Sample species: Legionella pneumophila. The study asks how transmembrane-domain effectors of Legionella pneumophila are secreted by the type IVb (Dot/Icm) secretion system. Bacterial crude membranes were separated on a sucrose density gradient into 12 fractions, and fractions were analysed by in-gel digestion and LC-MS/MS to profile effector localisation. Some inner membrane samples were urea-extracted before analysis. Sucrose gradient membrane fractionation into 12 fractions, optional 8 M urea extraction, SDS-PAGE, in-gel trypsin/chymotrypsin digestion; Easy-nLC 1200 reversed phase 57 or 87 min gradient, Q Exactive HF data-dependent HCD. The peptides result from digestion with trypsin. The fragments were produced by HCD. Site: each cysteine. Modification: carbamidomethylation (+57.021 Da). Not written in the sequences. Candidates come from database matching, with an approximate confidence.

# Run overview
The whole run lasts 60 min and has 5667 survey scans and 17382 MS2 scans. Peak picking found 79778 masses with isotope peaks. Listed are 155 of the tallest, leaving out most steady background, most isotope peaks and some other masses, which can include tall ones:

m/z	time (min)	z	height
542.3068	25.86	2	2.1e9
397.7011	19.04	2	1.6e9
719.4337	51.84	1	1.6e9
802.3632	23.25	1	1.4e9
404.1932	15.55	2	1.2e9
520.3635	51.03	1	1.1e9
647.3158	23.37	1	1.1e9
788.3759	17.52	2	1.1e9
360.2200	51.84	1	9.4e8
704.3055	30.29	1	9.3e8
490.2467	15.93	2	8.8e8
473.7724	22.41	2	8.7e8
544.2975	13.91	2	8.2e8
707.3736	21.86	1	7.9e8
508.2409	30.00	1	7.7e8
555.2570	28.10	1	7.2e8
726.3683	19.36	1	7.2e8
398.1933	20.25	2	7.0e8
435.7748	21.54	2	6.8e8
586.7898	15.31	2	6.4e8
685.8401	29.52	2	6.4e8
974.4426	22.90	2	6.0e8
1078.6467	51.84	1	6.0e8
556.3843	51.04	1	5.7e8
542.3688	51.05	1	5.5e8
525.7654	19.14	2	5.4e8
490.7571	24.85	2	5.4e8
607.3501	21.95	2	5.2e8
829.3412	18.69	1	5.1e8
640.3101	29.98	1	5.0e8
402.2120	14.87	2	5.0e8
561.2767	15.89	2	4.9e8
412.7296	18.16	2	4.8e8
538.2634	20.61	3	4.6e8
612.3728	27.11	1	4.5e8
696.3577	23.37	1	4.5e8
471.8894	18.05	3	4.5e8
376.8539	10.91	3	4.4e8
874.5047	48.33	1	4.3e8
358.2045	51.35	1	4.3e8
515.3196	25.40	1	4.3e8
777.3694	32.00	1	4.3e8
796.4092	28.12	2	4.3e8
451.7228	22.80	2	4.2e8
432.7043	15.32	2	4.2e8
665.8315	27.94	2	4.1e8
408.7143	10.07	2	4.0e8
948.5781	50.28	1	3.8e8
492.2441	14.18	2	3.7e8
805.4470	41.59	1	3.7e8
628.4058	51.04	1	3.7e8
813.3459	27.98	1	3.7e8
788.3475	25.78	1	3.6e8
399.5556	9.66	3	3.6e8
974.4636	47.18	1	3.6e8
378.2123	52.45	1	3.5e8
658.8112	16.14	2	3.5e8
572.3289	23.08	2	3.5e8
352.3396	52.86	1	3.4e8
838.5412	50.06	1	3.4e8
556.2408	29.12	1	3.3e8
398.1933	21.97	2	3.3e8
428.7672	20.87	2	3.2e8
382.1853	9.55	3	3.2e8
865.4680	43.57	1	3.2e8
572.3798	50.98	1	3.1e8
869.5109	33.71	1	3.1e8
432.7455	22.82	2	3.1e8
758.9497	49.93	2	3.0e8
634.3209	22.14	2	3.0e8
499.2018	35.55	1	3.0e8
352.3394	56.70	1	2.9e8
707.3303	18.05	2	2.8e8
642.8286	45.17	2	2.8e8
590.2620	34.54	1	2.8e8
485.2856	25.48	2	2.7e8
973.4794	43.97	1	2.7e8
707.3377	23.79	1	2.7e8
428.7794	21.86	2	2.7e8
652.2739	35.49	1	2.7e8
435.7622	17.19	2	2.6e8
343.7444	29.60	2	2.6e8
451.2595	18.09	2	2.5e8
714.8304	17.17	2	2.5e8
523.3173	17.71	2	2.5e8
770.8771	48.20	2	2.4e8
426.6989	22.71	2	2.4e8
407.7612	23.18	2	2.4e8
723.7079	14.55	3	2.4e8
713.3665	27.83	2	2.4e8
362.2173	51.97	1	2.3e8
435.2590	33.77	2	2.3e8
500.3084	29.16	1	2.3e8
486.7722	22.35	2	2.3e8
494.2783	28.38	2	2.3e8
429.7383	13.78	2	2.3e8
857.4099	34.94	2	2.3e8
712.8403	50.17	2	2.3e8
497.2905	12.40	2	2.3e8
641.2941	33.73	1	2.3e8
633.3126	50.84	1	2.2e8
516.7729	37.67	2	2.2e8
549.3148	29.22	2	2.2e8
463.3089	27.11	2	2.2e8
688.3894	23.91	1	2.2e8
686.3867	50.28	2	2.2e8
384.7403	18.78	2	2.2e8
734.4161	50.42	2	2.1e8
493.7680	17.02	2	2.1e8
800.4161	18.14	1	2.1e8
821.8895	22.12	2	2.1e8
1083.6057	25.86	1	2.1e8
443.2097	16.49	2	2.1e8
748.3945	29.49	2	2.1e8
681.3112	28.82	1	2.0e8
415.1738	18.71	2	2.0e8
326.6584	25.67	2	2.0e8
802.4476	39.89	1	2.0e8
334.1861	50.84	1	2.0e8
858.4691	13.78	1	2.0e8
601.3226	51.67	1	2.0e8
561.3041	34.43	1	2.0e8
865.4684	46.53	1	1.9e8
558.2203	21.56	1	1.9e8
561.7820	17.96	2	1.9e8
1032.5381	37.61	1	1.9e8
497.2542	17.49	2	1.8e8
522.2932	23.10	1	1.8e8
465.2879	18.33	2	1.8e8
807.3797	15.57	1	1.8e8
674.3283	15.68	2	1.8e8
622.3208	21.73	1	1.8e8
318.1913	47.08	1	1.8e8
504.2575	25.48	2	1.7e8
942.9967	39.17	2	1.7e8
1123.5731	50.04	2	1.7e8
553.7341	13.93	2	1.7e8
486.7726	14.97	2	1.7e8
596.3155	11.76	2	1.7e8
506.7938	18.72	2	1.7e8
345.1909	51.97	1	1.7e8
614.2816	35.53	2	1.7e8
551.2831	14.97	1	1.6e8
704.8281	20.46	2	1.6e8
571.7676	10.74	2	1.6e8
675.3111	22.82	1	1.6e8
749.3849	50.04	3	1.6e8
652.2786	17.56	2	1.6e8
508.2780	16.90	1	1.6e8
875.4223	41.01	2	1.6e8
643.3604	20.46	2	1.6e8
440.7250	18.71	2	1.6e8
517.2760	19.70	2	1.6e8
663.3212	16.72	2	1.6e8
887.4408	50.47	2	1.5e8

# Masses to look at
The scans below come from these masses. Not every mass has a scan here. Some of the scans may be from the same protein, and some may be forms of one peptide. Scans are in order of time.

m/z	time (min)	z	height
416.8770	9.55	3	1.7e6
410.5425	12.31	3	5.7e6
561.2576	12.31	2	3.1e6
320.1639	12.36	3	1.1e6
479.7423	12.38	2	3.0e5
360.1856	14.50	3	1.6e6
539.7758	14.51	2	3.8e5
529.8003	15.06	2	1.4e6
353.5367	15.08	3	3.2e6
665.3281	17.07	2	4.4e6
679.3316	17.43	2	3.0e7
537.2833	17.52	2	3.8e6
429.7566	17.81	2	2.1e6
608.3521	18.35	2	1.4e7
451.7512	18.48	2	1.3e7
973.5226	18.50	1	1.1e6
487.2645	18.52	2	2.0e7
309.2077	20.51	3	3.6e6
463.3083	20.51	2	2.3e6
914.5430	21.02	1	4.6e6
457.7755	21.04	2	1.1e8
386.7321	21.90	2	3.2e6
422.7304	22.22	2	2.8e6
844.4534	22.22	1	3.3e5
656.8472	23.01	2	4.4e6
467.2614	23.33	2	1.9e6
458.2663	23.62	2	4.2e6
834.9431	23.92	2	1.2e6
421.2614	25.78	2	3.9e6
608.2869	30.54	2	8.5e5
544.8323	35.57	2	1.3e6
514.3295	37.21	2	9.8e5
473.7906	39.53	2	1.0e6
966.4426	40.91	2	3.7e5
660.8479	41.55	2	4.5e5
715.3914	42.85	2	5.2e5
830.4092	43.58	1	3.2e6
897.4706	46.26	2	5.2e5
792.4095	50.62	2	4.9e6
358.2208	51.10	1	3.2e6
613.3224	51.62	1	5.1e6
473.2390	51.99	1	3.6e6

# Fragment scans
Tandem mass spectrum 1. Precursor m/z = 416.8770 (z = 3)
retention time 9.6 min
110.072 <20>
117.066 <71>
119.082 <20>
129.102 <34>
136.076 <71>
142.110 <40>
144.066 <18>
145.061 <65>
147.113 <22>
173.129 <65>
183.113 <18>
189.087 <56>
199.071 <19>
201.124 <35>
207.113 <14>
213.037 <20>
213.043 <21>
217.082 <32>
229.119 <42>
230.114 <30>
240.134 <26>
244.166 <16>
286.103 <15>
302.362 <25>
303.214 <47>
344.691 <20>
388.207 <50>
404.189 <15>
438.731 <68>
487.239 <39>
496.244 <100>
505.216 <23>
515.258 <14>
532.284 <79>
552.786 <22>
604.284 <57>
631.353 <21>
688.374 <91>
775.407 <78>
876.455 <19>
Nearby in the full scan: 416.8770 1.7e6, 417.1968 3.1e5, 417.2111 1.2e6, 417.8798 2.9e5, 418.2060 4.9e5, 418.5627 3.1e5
Interpreted peaks: 147.11 [y1], 303.21 [y2], 532.28 [y4], 631.35 [y5], 688.37 [y6], 344.69 [y6(2+)], 775.41 [y7], 388.21 [y7(2+)], 876.46 [y8], 438.73 [y8(2+)], 496.24 [y9(2+)], 552.79 [y10(2+)], 145.06 [b2], 129.10 [y1-18], 515.26 [y4-17], 487.24 [y9-18(2+)], 240.13 [b3-18], 117.07 [a2], 173.13 [internal SL-28], 183.11 [internal SL-18], 189.09 [internal TS], 199.07 [internal DT-18], 201.12 [internal SL], 217.08 [internal DT], 229.12 [internal LD]
Rank 1: GSLDTSGVNDRK
Reliability: secure
Protein: Small ribosomal subunit protein uS12 (rpsL, Q5ZYP8)

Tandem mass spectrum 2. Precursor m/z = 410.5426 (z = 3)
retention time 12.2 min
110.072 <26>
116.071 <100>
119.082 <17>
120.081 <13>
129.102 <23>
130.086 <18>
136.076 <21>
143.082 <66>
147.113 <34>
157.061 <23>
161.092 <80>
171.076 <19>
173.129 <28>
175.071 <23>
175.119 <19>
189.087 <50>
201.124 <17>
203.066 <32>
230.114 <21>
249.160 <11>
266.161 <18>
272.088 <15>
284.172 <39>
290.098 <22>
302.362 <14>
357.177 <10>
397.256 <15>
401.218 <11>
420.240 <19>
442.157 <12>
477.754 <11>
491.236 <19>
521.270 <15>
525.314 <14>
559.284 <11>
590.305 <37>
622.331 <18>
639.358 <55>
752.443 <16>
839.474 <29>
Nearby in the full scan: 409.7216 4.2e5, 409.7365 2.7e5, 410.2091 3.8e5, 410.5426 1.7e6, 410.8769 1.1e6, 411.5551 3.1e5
Interpreted peaks: 147.11 [y1], 284.17 [y2], 397.26 [y3], 525.31 [y4], 639.36 [y5], 752.44 [y6], 839.47 [y7], 420.24 [y7(2+)], 477.75 [y8(2+)], 521.27 [y9(2+)], 189.09 [b2], 129.10 [y1-18], 130.09 [y1-17], 266.16 [y2-18], 622.33 [y5-17], 171.08 [b2-18], 161.09 [a2], 173.13 [internal SL-28], 175.07 [internal SD-28], 201.12 [internal SL], 203.07 [internal SD], 272.09 [internal SDS-18], 290.10 [internal SDS], 110.07 [imm H]
Rank 1: STSDSLNQLHK
Reliability: secure
Protein: Coiled coil domain protein (lpg1836, Q5ZUG2)

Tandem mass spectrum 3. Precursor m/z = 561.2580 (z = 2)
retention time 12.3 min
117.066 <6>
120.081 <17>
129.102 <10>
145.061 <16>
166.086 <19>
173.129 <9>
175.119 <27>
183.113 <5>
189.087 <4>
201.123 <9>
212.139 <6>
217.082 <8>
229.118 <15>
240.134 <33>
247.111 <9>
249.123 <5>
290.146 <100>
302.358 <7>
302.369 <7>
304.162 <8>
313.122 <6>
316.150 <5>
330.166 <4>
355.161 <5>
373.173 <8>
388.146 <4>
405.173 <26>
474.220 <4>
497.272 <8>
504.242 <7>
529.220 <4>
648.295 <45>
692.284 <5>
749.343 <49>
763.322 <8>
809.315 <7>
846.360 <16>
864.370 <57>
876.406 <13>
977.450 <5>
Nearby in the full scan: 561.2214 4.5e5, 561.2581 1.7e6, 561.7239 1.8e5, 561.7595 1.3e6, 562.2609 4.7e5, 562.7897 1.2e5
Compared with scan 1, the neutral mass is about 127.11 Da lighter. Recurring here: that scan's b2. Moved by the same mass: scan 1's y4 to 405.17 (y3 here), y5 to 504.24 (y4 here), y7 to 648.30 (y6 here), y8 to 749.34 (y7 here).
Interpreted peaks: 175.12 [y1], 290.15 [y2], 405.17 [y3], 504.24 [y4], 648.30 [y6], 749.34 [y7], 864.37 [y8], 977.45 [y9], 145.06 [b2], 373.17 [b4], 474.22 [b5], 388.15 [y3-17], 846.36 [y8-18], 240.13 [b3-18], 355.16 [b4-18], 117.07 [a2], 173.13 [internal SL-28], 183.11 [internal SL-18], 189.09 [internal TS], 201.12 [internal SL], 217.08 [internal DT], 229.12 [internal LD], 316.15 [internal SLD], 330.17 [internal LDT]
Rank 1: GSLDTSGVN(+0.98)DR
Reliability: secure
Protein: Small ribosomal subunit protein uS12 (rpsL, Q5ZYP8)

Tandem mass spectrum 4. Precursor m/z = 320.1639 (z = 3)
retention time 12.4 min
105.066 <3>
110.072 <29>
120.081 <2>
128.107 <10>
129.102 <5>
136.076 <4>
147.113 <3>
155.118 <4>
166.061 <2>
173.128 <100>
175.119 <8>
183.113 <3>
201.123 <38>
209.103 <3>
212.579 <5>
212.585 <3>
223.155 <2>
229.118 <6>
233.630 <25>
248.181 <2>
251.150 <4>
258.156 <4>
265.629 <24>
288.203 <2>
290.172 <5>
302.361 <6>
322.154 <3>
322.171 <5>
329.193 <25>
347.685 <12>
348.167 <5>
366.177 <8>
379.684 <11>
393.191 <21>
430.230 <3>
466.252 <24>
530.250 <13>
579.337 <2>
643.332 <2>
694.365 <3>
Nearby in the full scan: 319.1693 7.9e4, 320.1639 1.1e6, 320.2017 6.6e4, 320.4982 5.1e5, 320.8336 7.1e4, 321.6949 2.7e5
Interpreted peaks: 175.12 [y1], 322.15 [y2], 393.19 [y3], 530.25 [y4], 265.63 [y4(2+)], 643.33 [y5], 322.17 [y5(2+)], 379.68 [y6(2+)], 201.12 [b2], 258.16 [y2-64], 329.19 [y3-64], 466.25 [y4-64], 233.63 [y4-64(2+)], 579.34 [y5-64], 290.17 [y5-64(2+)], 694.37 [y6-64], 347.69 [y6-64(2+)], 183.11 [b2-18], 173.13 [a2], 209.10 [internal HA], 223.16 [internal LH-28], 229.12 [internal ID], 251.15 [internal LH], 366.18 [internal DLH], 110.07 [imm H]
Rank 1: SIDLHAM(+15.99)R
Reliability: secure
Protein: Dot/Icm T4SS effector (lpg0090, Q5ZZC1)

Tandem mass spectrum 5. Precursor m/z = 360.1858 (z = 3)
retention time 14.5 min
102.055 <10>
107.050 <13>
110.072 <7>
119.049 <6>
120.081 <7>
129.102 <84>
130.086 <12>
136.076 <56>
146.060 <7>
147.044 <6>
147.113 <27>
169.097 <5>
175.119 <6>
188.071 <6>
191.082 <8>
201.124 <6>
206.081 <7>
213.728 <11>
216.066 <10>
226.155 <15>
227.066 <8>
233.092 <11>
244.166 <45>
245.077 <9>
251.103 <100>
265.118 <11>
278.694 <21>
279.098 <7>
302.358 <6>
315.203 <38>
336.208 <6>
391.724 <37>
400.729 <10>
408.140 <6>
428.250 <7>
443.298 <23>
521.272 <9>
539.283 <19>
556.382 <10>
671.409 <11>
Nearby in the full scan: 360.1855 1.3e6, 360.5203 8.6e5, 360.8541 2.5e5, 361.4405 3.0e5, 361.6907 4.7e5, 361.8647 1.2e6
Interpreted peaks: 147.11 [y1], 244.17 [y2], 315.20 [y3], 443.30 [y4], 556.38 [y5], 278.69 [y5(2+)], 671.41 [y6], 336.21 [y6(2+)], 400.73 [y7(2+)], 279.10 [b2], 408.14 [b3], 129.10 [y1-18], 130.09 [y1-17], 226.16 [y2-18], 391.72 [y7-18(2+)], 251.10 [a2], 169.10 [internal AP], 227.07 [internal ED-18], 245.08 [internal ED], 428.25 [internal DIKA], 102.06 [imm E], 136.08 [imm Y]
Rank 1: DYEDIKAPK
Reliability: secure
Protein: Coiled coil domain protein (lpg1836, Q5ZUG2)

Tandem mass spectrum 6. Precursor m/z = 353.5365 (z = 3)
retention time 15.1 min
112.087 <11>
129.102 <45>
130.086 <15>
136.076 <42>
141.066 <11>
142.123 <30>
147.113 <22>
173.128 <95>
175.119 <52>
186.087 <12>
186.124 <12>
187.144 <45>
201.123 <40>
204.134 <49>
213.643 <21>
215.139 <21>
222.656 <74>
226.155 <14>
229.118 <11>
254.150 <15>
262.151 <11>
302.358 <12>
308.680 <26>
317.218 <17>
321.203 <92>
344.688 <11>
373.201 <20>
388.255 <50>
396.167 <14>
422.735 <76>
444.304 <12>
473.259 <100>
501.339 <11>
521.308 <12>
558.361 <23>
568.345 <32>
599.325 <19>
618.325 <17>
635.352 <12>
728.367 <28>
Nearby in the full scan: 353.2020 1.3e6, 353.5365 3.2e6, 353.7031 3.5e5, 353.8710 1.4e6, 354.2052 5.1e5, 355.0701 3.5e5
Interpreted peaks: 175.12 [y1], 444.30 [y3], 222.66 [y3(2+)], 308.68 [y5(2+)], 373.20 [y6(2+)], 422.74 [y7(2+)], 473.26 [y8(2+)], 215.14 [b2], 599.33 [y5-17], 728.37 [y6-17], 187.14 [a2], 112.09 [imm R-17]
Rank 1: ITVEGDLRR
Reliability: secure
Protein: Small ribosomal subunit protein uS13 (rpsM, Q5ZYM1)

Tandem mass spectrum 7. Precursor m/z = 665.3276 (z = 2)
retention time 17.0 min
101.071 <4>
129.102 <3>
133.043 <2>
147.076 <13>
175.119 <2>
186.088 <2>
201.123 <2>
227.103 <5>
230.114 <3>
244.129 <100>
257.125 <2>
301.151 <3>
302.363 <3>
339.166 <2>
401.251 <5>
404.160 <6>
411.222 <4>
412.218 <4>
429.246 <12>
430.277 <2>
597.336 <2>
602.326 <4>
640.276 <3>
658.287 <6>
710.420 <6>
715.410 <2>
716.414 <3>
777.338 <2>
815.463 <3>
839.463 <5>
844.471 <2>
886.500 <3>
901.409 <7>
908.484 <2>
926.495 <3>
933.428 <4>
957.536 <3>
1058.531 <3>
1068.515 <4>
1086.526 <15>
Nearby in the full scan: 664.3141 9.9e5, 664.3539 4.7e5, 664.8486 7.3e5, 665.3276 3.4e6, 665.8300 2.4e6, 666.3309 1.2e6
Interpreted peaks: 147.08 [y1], 244.13 [y2], 404.16 [y3], 901.41 [y8], 429.25 [b4], 597.34 [b6], 710.42 [b7], 839.46 [b8], 926.50 [b9], 1086.53 [b10], 227.10 [y2-17], 412.22 [b4-17], 908.48 [b9-18], 1068.52 [b10-18], 401.25 [a4], 1058.53 [a10], 301.15 [internal SNV], 411.22 [internal PALE], 658.29 [internal PALESC], 101.07 [imm Q], 133.04 [imm C(cam)]
Rank 1: KSNVPALESCPQ
Reliability: secure
Protein: Small ribosomal subunit protein uS12 (rpsL, Q5ZYP8)

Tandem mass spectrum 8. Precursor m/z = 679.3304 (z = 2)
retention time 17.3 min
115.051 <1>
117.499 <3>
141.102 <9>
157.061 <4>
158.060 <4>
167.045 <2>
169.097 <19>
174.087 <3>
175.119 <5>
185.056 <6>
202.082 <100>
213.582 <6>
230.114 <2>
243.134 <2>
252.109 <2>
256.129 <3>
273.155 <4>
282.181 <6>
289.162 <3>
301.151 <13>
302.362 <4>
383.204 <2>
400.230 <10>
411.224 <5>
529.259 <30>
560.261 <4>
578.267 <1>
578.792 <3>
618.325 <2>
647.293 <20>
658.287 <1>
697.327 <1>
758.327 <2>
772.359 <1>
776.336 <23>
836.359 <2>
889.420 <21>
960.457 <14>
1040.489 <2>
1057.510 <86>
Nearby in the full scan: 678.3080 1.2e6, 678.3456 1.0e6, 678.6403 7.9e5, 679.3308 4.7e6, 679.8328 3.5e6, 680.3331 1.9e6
Interpreted peaks: 175.12 [y1], 400.23 [y3], 560.26 [y4], 647.29 [y5], 776.34 [y6], 889.42 [y7], 960.46 [y8], 1057.51 [y9], 529.26 [y9(2+)], 578.79 [y10(2+)], 202.08 [b2], 301.15 [b3], 383.20 [y3-17], 758.33 [y6-18], 1040.49 [y9-17], 185.06 [b2-17], 174.09 [a2], 273.16 [a3], 141.10 [internal PA-28], 169.10 [internal PA], 243.13 [internal LE], 282.18 [internal PAL], 411.22 [internal PALE], 658.29 [internal PALESC]
Rank 1: SNVPALESCPQR
Reliability: secure
Protein: Small ribosomal subunit protein uS12 (rpsL, Q5ZYP8)

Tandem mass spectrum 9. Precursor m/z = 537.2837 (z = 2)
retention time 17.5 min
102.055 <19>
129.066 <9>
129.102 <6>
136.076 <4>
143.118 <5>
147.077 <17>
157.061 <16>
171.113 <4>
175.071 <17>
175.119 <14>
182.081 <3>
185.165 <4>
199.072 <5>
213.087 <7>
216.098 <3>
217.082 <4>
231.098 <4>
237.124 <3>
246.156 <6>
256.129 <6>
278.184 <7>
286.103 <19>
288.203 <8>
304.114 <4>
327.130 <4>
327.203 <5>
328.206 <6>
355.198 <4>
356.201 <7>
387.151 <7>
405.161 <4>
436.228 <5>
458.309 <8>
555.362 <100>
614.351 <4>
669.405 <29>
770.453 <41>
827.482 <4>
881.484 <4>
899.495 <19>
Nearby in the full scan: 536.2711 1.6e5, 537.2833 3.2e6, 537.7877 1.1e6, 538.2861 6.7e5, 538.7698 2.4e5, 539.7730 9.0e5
Interpreted peaks: 175.12 [y1], 288.20 [y2], 458.31 [y4], 555.36 [y5], 278.18 [y5(2+)], 669.41 [y6], 770.45 [y7], 899.50 [y8], 175.07 [b2], 304.11 [b3], 405.16 [b4], 881.48 [y8-18], 157.06 [b2-18], 286.10 [b3-18], 387.15 [b4-18], 147.08 [a2], 143.12 [internal GL-28], 171.11 [internal GL], 199.07 [internal SE-18], 213.09 [internal ET-18], 216.10 [internal TN], 217.08 [internal SE], 231.10 [internal ET], 102.06 [imm E]
Rank 1: SSETNPGLLR
Reliability: secure
Protein: Secreted protein (JBJ86_11810, A0A128V5Z0)

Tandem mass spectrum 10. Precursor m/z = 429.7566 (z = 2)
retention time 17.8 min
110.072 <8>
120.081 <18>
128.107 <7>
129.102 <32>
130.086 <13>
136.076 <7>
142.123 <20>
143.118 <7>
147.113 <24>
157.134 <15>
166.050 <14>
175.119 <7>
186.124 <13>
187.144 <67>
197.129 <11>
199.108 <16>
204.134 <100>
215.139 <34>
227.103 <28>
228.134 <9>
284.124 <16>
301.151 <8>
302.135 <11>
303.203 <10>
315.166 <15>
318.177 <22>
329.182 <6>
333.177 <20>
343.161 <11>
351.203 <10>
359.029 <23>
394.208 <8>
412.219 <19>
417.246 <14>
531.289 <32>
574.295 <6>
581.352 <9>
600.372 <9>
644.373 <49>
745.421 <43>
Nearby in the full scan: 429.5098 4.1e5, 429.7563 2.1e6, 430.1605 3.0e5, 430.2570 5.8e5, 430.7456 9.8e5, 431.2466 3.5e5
Interpreted peaks: 147.11 [y1], 204.13 [y2], 318.18 [y3], 417.25 [y4], 531.29 [y5], 644.37 [y6], 745.42 [y7], 215.14 [b2], 129.10 [y1-18], 130.09 [y1-17], 186.12 [y2-18], 301.15 [y3-17], 197.13 [b2-18], 187.14 [a2], 228.13 [internal IN], 329.18 [internal TIN]
Rank 1: ITINVNGK
Reliability: secure
Protein: Coiled coil domain protein (lpg1836, Q5ZUG2)

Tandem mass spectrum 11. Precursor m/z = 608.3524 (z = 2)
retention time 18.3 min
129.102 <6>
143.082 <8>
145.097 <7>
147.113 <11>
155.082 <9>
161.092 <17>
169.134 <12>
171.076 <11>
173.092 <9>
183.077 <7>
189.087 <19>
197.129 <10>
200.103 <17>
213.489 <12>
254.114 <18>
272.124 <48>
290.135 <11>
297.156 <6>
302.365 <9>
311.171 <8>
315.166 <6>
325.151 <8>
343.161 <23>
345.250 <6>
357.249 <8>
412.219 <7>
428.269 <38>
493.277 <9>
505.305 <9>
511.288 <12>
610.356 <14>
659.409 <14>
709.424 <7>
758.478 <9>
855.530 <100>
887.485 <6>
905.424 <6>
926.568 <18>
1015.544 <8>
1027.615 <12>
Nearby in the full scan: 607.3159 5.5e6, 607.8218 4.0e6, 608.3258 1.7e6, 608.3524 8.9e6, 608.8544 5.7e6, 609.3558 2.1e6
Interpreted peaks: 147.11 [y1], 345.25 [y3], 659.41 [y6], 758.48 [y7], 855.53 [y8], 428.27 [y8(2+)], 926.57 [y9], 1027.62 [y10], 189.09 [b2], 290.14 [b3], 129.10 [y1-18], 505.31 [y10-18(2+)], 171.08 [b2-18], 272.12 [b3-18], 343.16 [b4-18], 161.09 [a2], 145.10 [internal TA-28], 155.08 [internal TA-18], 169.13 [internal PV-28], 173.09 [internal TA], 197.13 [internal PV], 297.16 [internal VNT-18], 311.17 [internal PVN], 315.17 [internal VNT], 412.22 [internal PVNT], 511.29 [internal PVNTV], 610.36 [internal PVNTVV]
Rank 1: TSTAPVNTVVVK
Reliability: secure
Protein: Coiled coil domain protein (lpg1836, Q5ZUG2)

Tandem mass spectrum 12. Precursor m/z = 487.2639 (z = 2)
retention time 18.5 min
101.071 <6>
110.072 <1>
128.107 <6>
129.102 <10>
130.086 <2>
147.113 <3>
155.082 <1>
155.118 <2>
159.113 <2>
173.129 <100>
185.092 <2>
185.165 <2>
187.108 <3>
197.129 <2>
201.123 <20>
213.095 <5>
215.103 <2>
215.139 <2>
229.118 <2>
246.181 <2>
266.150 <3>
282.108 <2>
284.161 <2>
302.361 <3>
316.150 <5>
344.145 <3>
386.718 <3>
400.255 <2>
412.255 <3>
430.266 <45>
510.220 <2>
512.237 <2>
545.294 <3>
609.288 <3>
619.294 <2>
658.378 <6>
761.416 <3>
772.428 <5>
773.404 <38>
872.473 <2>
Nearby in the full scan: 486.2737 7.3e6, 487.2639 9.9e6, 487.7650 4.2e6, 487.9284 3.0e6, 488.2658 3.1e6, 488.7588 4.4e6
Interpreted peaks: 147.11 [y1], 246.18 [y2], 430.27 [y4], 545.29 [y5], 658.38 [y6], 773.40 [y7], 872.47 [y8], 201.12 [b2], 316.15 [b3], 129.10 [y1-18], 130.09 [y1-17], 412.26 [y4-18], 173.13 [a2], 159.11 [internal SV-28], 185.09 [internal PS], 187.11 [internal SV], 215.10 [internal VD], 229.12 [internal DI], 266.15 [internal PSV-18], 284.16 [internal PSV], 344.15 [internal DID]
Rank 1: TVDIDPSVK
Reliability: secure
Protein: Small ribosomal subunit protein uS13 (rpsM, Q5ZYM1)

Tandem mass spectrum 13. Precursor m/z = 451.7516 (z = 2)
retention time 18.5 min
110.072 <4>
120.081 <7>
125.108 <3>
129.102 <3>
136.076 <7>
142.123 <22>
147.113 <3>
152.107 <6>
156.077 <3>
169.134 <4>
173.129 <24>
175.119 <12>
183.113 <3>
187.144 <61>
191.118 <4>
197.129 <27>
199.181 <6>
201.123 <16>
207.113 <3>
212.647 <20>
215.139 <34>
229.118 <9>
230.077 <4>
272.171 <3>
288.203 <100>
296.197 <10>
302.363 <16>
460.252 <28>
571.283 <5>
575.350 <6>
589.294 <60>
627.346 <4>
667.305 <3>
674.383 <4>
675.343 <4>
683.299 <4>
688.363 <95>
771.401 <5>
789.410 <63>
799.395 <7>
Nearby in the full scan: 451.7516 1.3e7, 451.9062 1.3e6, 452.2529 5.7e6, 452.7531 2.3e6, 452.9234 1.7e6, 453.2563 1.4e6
Compared with scan 6, the neutral mass is about 156.10 Da lighter. Recurring here: that scan's b2 and y1. Moved by the same mass: that scan's y3 to 288.20 (y2 here).
Interpreted peaks: 175.12 [y1], 288.20 [y2], 460.25 [y4], 589.29 [y5], 688.36 [y6], 789.41 [y7], 215.14 [b2], 571.28 [y5-18], 771.40 [y7-18], 197.13 [b2-18], 296.20 [b3-18], 187.14 [a2], 173.13 [internal TV-28], 183.11 [internal TV-18], 201.12 [internal TV], 229.12 [internal VE]
Rank 1: ITVEGDLR
Reliability: secure
Protein: Small ribosomal subunit protein uS13 (rpsM, Q5ZYM1)

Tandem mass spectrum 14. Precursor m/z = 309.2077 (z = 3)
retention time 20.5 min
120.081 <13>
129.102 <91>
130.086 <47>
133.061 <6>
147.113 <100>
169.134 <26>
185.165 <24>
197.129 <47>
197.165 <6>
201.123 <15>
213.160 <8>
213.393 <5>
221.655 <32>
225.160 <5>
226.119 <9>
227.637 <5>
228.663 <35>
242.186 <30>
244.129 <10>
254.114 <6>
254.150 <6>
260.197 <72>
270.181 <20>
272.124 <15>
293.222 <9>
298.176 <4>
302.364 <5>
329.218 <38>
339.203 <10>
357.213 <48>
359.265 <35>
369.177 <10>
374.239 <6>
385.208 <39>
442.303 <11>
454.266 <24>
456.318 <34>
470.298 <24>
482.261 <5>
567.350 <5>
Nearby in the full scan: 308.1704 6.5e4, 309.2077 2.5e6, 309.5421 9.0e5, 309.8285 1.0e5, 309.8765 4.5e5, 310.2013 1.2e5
Interpreted peaks: 147.11 [y1], 260.20 [y2], 359.27 [y3], 456.32 [y4], 228.66 [y4(2+)], 242.19 [b2], 357.21 [b3], 470.30 [b4], 567.35 [b5], 129.10 [y1-18], 130.09 [y1-17], 225.16 [b2-17], 339.20 [b3-18], 329.22 [a3], 442.30 [a4], 169.13 [internal PV-28], 185.17 [internal VI-28], 197.13 [internal PV], 213.16 [internal VI], 244.13 [internal KD], 454.27 [internal KDIP]
Rank 1: LKDIPVIK
Reliability: secure
Protein: Coiled coil domain protein (lpg1836, Q5ZUG2)

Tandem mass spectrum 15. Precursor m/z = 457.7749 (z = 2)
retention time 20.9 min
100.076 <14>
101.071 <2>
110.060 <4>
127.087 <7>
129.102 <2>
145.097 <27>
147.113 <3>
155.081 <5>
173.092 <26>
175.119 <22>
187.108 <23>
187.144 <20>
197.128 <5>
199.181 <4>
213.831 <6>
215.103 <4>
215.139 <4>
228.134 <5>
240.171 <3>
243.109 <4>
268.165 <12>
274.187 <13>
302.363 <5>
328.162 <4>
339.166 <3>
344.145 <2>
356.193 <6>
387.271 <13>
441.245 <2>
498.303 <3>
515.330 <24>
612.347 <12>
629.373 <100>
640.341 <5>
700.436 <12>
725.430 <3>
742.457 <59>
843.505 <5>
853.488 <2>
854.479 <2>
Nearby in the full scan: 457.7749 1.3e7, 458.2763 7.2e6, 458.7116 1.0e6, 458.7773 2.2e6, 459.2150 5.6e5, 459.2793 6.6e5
Interpreted peaks: 175.12 [y1], 274.19 [y2], 387.27 [y3], 515.33 [y4], 629.37 [y5], 742.46 [y6], 843.51 [y7], 173.09 [b2], 498.30 [y4-17], 612.35 [y5-17], 725.43 [y6-17], 155.08 [b2-18], 268.17 [b3-18], 145.10 [a2], 187.14 [internal TI-28], 197.13 [internal TI-18], 215.14 [internal TI], 228.13 [internal IN], 243.11 [internal NQ], 356.19 [internal INQ], 101.07 [imm Q]
Rank 1: ATINQLVR
Reliability: secure
Protein: Small ribosomal subunit protein uS12 (rpsL, Q5ZYP8)

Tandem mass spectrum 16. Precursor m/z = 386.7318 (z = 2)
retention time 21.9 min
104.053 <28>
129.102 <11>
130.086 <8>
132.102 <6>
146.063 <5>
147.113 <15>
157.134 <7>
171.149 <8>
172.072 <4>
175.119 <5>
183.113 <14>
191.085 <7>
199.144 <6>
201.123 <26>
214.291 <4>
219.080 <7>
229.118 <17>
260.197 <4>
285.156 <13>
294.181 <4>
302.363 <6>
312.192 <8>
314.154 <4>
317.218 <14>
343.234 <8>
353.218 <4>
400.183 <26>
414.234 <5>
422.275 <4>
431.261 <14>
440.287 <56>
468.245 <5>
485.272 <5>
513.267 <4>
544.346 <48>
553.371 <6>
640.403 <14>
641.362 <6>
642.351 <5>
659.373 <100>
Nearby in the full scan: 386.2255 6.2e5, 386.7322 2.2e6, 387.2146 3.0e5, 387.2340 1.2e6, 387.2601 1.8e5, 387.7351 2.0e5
Interpreted peaks: 147.11 [y1], 260.20 [y2], 317.22 [y3], 431.26 [y4], 544.35 [y5], 659.37 [y6], 229.12 [b2], 513.27 [b5], 129.10 [y1-18], 130.09 [y1-17], 414.23 [y4-17], 641.36 [y6-18], 642.35 [y6-17], 201.12 [a2], 485.27 [a5], 172.07 [internal NG], 285.16 [internal LNG], 400.18 [internal DLNG]
Rank 1: IDLNGIK
Reliability: probable
Protein: Coiled coil domain protein (lpg1836, Q5ZUG2)

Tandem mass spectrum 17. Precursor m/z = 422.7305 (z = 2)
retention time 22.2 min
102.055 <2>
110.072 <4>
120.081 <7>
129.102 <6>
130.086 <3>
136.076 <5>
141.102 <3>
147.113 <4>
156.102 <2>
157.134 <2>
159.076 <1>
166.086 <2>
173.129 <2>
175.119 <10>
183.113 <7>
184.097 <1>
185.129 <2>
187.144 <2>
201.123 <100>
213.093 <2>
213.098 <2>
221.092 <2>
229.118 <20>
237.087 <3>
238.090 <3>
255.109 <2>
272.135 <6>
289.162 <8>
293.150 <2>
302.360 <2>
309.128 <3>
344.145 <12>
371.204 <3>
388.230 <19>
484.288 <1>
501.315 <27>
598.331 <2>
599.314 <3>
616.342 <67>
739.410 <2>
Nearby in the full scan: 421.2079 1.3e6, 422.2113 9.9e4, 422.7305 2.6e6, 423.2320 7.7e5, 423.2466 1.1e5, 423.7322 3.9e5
Interpreted peaks: 175.12 [y1], 289.16 [y2], 388.23 [y3], 501.32 [y4], 616.34 [y5], 229.12 [b2], 344.15 [b3], 272.14 [y2-17], 371.20 [y3-17], 484.29 [y4-17], 598.33 [y5-18], 599.31 [y5-17], 201.12 [a2]
Rank 1: DLDLVNR
Reliability: secure
Protein: Dot/Icm T4SS effector (lpg0090, Q5ZZC1)

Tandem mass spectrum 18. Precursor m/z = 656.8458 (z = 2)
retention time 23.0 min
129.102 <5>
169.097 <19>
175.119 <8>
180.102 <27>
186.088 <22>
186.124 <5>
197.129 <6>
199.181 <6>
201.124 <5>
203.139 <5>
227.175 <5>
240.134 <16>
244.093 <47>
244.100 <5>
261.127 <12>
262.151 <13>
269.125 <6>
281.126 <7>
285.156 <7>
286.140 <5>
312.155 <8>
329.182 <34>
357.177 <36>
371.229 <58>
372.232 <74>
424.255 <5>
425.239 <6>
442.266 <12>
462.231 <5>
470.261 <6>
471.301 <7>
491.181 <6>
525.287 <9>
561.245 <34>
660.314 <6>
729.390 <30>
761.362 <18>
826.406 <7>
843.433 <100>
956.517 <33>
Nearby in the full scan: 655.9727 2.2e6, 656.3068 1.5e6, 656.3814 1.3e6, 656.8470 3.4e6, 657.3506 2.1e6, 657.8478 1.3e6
Interpreted peaks: 175.12 [y1], 262.15 [y2], 462.23 [y4], 729.39 [y7], 843.43 [y8], 956.52 [y9], 244.09 [b3], 357.18 [b4], 470.26 [b5], 826.41 [y8-17], 329.18 [a4], 442.27 [a5], 286.14 [internal GDL]
Rank 1: AGDLINAPVAESR
Reliability: secure
Protein: Dot/Icm T4SS effector (lpg0090, Q5ZZC1)

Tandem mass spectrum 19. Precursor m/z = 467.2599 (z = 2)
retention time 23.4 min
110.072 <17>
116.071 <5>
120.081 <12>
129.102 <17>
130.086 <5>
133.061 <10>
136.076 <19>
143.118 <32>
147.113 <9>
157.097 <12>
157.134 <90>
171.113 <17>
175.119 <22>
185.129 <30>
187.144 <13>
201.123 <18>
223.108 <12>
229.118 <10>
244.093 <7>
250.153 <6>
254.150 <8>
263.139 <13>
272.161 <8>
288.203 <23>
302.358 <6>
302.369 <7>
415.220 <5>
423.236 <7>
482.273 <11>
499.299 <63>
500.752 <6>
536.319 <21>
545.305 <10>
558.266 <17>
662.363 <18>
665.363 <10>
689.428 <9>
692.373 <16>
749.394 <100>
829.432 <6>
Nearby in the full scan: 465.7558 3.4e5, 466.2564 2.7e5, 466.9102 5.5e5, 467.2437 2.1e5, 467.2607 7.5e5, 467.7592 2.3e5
Interpreted peaks: 175.12 [y1], 288.20 [y2], 499.30 [y4], 250.15 [y4(2+)], 662.36 [y5], 749.39 [y6], 185.13 [b2], 272.16 [b3], 482.27 [y4-17], 254.15 [b3-18], 157.13 [a2], 201.12 [internal LS], 136.08 [imm Y]
Rank 1: ALSYPNLR
Reliability: secure
Protein: Dot/Icm T4SS effector (lpg0090, Q5ZZC1)

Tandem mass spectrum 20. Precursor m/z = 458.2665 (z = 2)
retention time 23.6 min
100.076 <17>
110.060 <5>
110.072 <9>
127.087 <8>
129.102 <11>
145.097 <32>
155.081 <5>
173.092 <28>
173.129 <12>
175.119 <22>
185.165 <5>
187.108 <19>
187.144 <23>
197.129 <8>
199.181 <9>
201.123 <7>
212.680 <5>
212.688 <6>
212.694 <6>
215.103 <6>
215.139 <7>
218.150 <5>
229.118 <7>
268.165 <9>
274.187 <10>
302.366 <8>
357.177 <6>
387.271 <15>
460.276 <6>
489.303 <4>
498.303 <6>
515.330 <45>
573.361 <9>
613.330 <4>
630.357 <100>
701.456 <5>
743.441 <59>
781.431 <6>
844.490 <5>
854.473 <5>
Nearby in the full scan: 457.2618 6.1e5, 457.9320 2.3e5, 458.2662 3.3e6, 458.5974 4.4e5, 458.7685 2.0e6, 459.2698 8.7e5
Against scan 15, the neutral mass is about 0.98 Da heavier. Shared peaks include that scan's b2, y1, y2, y3 and y4. Shifted by that mass: that scan's y5 to 630.36, y6 to 743.44, y7 to 844.49.
Interpreted peaks: 175.12 [y1], 274.19 [y2], 387.27 [y3], 515.33 [y4], 630.36 [y5], 743.44 [y6], 844.49 [y7], 173.09 [b2], 498.30 [y4-17], 613.33 [y5-17], 155.08 [b2-18], 268.17 [b3-18], 145.10 [a2], 187.14 [internal TI-28], 197.13 [internal TI-18], 201.12 [internal IN(+0.98)-28], 215.14 [internal TI], 229.12 [internal IN(+0.98)], 357.18 [internal IN(+0.98)Q]
Rank 1: ATIN(+0.98)QLVR
Reliability: probable
Protein: Small ribosomal subunit protein uS12 (rpsL, Q5ZYP8)

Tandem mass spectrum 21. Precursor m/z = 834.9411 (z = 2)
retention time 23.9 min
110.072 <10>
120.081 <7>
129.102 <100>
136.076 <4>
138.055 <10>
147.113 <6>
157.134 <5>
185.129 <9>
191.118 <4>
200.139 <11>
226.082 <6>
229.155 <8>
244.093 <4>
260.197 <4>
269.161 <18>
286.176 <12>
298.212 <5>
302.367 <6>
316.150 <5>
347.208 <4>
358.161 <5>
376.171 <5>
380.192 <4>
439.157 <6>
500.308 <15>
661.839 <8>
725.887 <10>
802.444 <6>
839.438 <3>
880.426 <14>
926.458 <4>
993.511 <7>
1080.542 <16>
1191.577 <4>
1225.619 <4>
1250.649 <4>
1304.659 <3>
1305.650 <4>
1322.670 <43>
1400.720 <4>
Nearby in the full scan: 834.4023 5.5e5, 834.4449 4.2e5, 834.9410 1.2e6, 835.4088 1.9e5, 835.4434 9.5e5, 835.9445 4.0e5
Interpreted peaks: none made
Rank 1: unidentified

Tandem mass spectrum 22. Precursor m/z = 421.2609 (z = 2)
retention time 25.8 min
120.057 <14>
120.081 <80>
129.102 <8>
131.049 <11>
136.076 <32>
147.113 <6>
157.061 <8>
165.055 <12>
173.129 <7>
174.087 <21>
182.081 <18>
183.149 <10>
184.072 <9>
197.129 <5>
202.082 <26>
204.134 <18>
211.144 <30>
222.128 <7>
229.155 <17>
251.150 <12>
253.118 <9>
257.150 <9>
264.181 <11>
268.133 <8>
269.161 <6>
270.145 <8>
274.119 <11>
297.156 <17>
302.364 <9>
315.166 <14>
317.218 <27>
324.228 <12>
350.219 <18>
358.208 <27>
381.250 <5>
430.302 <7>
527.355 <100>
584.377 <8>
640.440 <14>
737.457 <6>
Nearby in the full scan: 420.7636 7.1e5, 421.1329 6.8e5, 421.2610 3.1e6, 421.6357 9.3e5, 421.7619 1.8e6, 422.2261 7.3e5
Interpreted peaks: 147.11 [y1], 204.13 [y2], 317.22 [y3], 430.30 [y4], 527.36 [y5], 264.18 [y5(2+)], 640.44 [y6], 202.08 [b2], 315.17 [b3], 129.10 [y1-18], 184.07 [b2-18], 297.16 [b3-18], 174.09 [a2], 324.23 [internal IPL], 381.25 [internal PLIG]
Rank 1: NSIPLIGK
Reliability: secure
Protein: Coiled coil domain protein (lpg1836, Q5ZUG2)

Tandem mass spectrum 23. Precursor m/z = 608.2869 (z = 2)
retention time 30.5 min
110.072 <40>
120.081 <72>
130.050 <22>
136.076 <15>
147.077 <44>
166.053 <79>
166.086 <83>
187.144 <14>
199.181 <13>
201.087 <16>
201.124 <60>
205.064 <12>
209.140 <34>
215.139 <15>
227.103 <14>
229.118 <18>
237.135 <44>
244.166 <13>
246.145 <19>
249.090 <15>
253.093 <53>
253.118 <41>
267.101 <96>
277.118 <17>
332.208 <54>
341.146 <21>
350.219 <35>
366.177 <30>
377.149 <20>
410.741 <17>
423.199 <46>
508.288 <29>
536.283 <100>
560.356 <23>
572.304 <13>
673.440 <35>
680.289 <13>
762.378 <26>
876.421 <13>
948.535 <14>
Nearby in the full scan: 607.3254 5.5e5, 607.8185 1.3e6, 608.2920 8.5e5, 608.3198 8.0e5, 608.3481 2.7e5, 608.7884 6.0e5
Interpreted peaks: 166.09 [y1], 253.12 [y2], 680.29 [y6], 253.09 [b2], 366.18 [b3], 423.20 [b4], 536.28 [b5], 762.38 [b7], 876.42 [b8], 508.29 [a5], 341.15 [internal PEN], 110.07 [imm H], 120.08 [imm F]
Rank 1: DHIGLPENSSF
Reliability: secure
Protein: Coiled coil domain protein (lpg1836, Q5ZUG2)

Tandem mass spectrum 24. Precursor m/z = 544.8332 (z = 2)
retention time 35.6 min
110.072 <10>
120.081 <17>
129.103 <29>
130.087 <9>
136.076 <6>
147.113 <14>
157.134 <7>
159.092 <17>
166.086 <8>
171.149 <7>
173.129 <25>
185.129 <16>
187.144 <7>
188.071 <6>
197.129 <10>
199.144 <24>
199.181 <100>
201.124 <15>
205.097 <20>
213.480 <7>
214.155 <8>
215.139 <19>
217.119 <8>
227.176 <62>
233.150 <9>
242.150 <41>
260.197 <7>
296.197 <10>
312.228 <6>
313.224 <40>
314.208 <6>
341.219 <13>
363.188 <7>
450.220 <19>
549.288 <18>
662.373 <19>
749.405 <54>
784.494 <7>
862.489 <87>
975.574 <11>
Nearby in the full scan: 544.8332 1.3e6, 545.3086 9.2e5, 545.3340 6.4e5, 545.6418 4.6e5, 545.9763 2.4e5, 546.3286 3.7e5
Interpreted peaks: 147.11 [y1], 363.19 [y3], 450.22 [y4], 549.29 [y5], 662.37 [y6], 749.41 [y7], 862.49 [y8], 975.57 [y9], 227.18 [b2], 129.10 [y1-18], 130.09 [y1-17], 199.18 [a2], 173.13 [internal LS-28], 201.12 [internal LS], 296.20 [internal LLS-18], 314.21 [internal LLS]
Rank 1: LLLSLVSSEK
Reliability: secure
Protein: Dot/Icm T4SS effector (lpg0090, Q5ZZC1)

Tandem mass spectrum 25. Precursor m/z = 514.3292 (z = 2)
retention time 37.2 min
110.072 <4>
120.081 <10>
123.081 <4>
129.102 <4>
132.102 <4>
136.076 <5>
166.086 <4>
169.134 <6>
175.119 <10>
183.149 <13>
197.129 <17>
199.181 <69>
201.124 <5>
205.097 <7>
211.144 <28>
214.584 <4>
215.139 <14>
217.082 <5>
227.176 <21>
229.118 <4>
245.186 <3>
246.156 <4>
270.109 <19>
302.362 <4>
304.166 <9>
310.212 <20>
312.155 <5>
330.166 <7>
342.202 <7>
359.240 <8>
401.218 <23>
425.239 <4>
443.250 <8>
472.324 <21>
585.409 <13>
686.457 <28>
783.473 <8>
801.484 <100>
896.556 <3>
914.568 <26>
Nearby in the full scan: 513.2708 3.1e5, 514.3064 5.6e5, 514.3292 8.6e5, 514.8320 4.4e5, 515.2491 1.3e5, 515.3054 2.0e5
Interpreted peaks: 175.12 [y1], 246.16 [y2], 359.24 [y3], 472.32 [y4], 585.41 [y5], 686.46 [y6], 801.48 [y7], 914.57 [y8], 227.18 [b2], 342.20 [b3], 443.25 [b4], 783.47 [y7-18], 896.56 [y8-18], 425.24 [b4-18], 199.18 [a2], 197.13 [internal TL-18], 201.12 [internal LD-28], 215.14 [internal TL], 217.08 [internal DT], 229.12 [internal LD], 312.16 [internal LDT-18], 330.17 [internal LDT]
Rank 1: ILDTLILAR
Reliability: secure
Protein: DNA polymerase III subunit epsilon (dnaQ, A0A378K8H3)

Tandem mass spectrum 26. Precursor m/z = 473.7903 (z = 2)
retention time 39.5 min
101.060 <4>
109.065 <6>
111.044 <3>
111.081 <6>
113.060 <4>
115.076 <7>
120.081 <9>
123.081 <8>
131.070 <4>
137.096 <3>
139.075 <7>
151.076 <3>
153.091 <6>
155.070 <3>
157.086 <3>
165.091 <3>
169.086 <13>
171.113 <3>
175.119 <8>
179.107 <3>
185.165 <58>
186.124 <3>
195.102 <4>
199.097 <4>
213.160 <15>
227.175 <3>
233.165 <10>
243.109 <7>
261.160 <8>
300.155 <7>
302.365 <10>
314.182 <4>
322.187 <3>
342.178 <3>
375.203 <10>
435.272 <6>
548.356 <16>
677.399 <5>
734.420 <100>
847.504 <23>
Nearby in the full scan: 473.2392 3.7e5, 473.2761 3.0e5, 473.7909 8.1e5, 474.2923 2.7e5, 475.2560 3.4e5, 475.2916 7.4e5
Interpreted peaks: 175.12 [y1], 322.19 [y2], 435.27 [y3], 548.36 [y4], 677.40 [y5], 734.42 [y6], 847.50 [y7], 213.16 [b2], 185.17 [a2], 171.11 [internal LG], 227.18 [internal LL], 233.17 [internal LF-28], 261.16 [internal LF], 300.16 [internal LGE], 120.08 [imm F]
Rank 1: VLGELLFR
Reliability: favoured
Next best: VLGELIFR (outside chance)
Protein: Dot/Icm T4SS effector (lpg0090, Q5ZZC1)

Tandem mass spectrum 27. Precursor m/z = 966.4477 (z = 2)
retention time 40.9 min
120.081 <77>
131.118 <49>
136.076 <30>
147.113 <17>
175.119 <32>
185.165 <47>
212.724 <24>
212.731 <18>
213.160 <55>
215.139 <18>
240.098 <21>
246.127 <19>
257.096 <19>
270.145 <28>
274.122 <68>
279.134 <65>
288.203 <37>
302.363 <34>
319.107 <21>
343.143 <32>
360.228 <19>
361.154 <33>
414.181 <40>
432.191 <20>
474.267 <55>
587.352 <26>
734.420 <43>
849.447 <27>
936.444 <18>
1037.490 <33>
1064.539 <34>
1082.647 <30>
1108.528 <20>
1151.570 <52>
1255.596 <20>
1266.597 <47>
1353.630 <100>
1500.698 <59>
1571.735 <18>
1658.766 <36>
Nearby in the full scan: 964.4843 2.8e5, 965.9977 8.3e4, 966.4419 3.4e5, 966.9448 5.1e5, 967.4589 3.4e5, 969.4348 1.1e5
Interpreted peaks: 175.12 [y1], 288.20 [y2], 474.27 [y4], 587.35 [y5], 734.42 [y6], 849.45 [y7], 1064.54 [y9], 1151.57 [y10], 1266.60 [y11], 1353.63 [y12], 1500.70 [y13], 1571.74 [y14], 1658.77 [y15], 274.12 [b2], 361.15 [b3], 432.19 [b4], 343.14 [b3-18], 414.18 [b4-18], 246.13 [a2], 319.11 [internal CSA], 120.08 [imm F]
Rank 1: LCSAFSDSSQDFLGEIR
Reliability: secure
Protein: Dot/Icm T4SS effector (lpg0090, Q5ZZC1)

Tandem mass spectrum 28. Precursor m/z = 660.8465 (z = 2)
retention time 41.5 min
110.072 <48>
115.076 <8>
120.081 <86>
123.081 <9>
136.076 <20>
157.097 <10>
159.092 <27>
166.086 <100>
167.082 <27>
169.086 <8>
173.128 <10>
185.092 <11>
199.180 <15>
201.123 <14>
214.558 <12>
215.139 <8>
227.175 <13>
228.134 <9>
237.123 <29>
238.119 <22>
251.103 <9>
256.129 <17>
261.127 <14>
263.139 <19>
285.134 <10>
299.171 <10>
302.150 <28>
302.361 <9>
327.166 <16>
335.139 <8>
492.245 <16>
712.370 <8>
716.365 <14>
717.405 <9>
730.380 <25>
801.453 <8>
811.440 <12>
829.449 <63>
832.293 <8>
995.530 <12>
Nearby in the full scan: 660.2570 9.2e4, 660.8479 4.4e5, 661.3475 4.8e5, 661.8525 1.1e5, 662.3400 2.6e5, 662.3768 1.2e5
Interpreted peaks: 166.09 [y1], 237.12 [y2], 492.25 [y5], 730.38 [b7], 829.45 [b8], 712.37 [b7-18], 811.44 [b8-18], 995.53 [b10-18], 801.45 [a8], 157.10 [internal PS-28], 167.08 [internal PS-18], 185.09 [internal PS], 215.14 [internal TI], 238.12 [internal PSA-18], 256.13 [internal PSA], 327.17 [internal PSAA], 120.08 [imm F]
Rank 1: IPTIGTM(+15.99)VPSAAF
Reliability: favoured
Protein: 2,4-dienoyl-CoA reductase FadH (fadH, A0A378K7I1), if the peptide is right

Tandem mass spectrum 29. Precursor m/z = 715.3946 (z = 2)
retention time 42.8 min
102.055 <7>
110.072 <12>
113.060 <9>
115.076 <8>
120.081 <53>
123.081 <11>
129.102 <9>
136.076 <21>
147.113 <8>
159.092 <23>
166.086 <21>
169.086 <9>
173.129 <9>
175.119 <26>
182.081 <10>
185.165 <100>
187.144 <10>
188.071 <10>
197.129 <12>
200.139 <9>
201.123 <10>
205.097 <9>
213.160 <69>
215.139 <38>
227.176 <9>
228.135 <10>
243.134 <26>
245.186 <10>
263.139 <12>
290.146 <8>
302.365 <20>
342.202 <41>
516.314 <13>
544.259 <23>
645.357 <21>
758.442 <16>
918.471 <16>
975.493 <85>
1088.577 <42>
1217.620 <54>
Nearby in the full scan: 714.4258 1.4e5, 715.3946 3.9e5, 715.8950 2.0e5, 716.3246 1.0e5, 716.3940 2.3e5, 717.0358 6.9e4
Interpreted peaks: 175.12 [y1], 290.15 [y2], 516.31 [y4], 645.36 [y5], 758.44 [y6], 918.47 [y7], 975.49 [y8], 1088.58 [y9], 1217.62 [y10], 213.16 [b2], 342.20 [b3], 185.17 [a2], 215.14 [internal IE-28], 227.18 [internal LI], 243.13 [internal IE], 102.06 [imm E]
Rank 1: VIEIGCIELIDR
Reliability: probable
Protein: DNA polymerase III subunit epsilon (dnaQ, A0A378K8H3)

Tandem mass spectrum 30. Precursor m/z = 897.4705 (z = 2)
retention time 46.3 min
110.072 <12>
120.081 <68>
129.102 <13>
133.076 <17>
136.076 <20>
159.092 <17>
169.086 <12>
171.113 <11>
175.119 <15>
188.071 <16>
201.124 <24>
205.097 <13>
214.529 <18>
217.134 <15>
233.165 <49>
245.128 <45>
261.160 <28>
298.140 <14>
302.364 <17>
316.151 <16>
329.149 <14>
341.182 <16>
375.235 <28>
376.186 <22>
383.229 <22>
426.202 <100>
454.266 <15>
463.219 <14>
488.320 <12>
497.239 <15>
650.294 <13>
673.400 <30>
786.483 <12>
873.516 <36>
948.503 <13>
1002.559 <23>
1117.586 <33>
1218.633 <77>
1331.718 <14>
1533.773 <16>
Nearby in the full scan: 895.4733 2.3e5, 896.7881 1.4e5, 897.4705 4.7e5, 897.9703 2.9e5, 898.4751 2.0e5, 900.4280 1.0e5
Interpreted peaks: 175.12 [y1], 375.24 [y3], 488.32 [y4], 673.40 [y6], 786.48 [y7], 873.52 [y8], 1002.56 [y9], 1117.59 [y10], 1218.63 [y11], 1331.72 [y12], 1533.77 [y14], 261.16 [b2], 376.19 [b3], 463.22 [b4], 233.17 [a2], 201.12 [internal SL], 298.14 [internal LDS-18], 316.15 [internal LDS], 120.08 [imm F]
Rank 1: FLDSLTDESINALSIR
Reliability: secure
Protein: Dot/Icm T4SS effector (lpg0090, Q5ZZC1)

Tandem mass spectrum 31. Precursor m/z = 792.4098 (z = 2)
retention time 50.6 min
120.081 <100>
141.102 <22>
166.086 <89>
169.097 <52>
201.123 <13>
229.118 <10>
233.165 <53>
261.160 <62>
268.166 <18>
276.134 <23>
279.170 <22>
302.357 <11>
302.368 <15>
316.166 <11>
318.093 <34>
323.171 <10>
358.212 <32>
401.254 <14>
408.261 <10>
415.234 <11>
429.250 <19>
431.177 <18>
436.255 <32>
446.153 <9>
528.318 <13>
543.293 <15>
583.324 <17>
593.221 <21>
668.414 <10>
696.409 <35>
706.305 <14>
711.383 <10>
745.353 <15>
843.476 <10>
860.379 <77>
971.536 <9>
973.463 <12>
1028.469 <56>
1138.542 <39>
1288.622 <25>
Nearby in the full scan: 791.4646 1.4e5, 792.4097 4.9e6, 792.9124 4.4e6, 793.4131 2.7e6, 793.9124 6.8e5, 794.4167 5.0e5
Interpreted peaks: none made
Rank 1: unassigned

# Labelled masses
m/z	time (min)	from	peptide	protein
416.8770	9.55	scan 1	GSLDTSGVNDRK	rpsL
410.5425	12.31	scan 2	STSDSLNQLHK	Coiled coil domain protein (Q5ZUG2)
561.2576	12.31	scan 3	GSLDTSGVN(+0.98)DR	rpsL
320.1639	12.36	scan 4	SIDLHAM(+15.99)R	Dot/Icm T4SS effector (Q5ZZC1)
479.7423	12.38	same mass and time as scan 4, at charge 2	SIDLHAM(+15.99)R	Dot/Icm T4SS effector (Q5ZZC1)
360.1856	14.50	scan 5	DYEDIKAPK	Coiled coil domain protein (Q5ZUG2)
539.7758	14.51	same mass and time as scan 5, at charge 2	DYEDIKAPK	Coiled coil domain protein (Q5ZUG2)
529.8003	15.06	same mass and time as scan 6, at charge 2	ITVEGDLRR	rpsM
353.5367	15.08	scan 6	ITVEGDLRR	rpsM
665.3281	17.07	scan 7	KSNVPALESCPQ	rpsL
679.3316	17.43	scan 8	SNVPALESCPQR	rpsL
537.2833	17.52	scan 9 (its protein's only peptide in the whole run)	SSETNPGLLR	Secreted protein (A0A128V5Z0) (rests on one peptide)
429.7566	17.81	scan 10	ITINVNGK	Coiled coil domain protein (Q5ZUG2)
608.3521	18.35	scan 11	TSTAPVNTVVVK	Coiled coil domain protein (Q5ZUG2)
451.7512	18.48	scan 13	ITVEGDLR	rpsM
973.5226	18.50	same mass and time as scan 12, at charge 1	TVDIDPSVK	rpsM
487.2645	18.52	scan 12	TVDIDPSVK	rpsM
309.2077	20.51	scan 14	LKDIPVIK	Coiled coil domain protein (Q5ZUG2)
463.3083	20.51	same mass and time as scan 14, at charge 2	LKDIPVIK	Coiled coil domain protein (Q5ZUG2)
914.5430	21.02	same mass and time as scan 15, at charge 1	ATINQLVR	rpsL
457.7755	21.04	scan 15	ATINQLVR	rpsL
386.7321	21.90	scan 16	IDLNGIK	Coiled coil domain protein (Q5ZUG2)
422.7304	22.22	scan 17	DLDLVNR	Dot/Icm T4SS effector (Q5ZZC1)
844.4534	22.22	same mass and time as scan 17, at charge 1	DLDLVNR	Dot/Icm T4SS effector (Q5ZZC1)
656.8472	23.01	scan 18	AGDLINAPVAESR	Dot/Icm T4SS effector (Q5ZZC1)
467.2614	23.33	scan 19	ALSYPNLR	Dot/Icm T4SS effector (Q5ZZC1)
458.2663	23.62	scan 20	ATIN(+0.98)QLVR	rpsL
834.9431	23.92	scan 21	no label	-
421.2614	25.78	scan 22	NSIPLIGK	Coiled coil domain protein (Q5ZUG2)
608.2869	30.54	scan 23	DHIGLPENSSF	Coiled coil domain protein (Q5ZUG2)
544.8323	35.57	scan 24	LLLSLVSSEK	Dot/Icm T4SS effector (Q5ZZC1)
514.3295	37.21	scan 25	ILDTLILAR	dnaQ
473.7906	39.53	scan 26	VLGELLFR (I or L uncertain)	Dot/Icm T4SS effector (Q5ZZC1)
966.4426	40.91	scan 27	LCSAFSDSSQDFLGEIR	Dot/Icm T4SS effector (Q5ZZC1)
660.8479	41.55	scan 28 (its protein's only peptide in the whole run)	IPTIGTM(+15.99)VPSAAF (uncertain)	fadH, if the peptide is right (rests on one peptide)
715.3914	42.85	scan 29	VIEIGCIELIDR	dnaQ
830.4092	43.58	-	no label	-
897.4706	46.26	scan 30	FLDSLTDESINALSIR	Dot/Icm T4SS effector (Q5ZZC1)
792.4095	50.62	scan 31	no label	-
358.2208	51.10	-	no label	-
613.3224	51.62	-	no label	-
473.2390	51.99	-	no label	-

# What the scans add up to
- Scans 1, 3, 7, 8, 15 and 20: 5 peptides of Small ribosomal subunit protein uS12 (rpsL, Q5ZYP8). These scans cover residues 2-9, 18-30 and 100-111 of its 126 residues.
- Scans 2, 5, 10, 11, 14, 16, 22 and 23: 8 peptides of Coiled coil domain protein (lpg1836, Q5ZUG2). These scans cover residues 5-12, 37-47, 219-229, 284-298, 385-392 and 420-440 of its 472 residues.
- Scans 4, 17, 18, 19, 24, 26, 27 and 30: 8 peptides of Dot/Icm T4SS effector (lpg0090, Q5ZZC1). These scans cover residues 171-177, 196-221, 239-246, 325-341, 504-511, 952-959 and 1246-1258 of its 1324 residues.
- Scans 6, 12 and 13: 3 peptides of Small ribosomal subunit protein uS13 (rpsM, Q5ZYM1). These scans cover residues 36-44 and 63-71 of its 118 residues.
- Scans 25 and 29: 2 peptides of DNA polymerase III subunit epsilon (dnaQ, A0A378K8H3). These scans cover residues 39-50 and 135-143 of its 251 residues.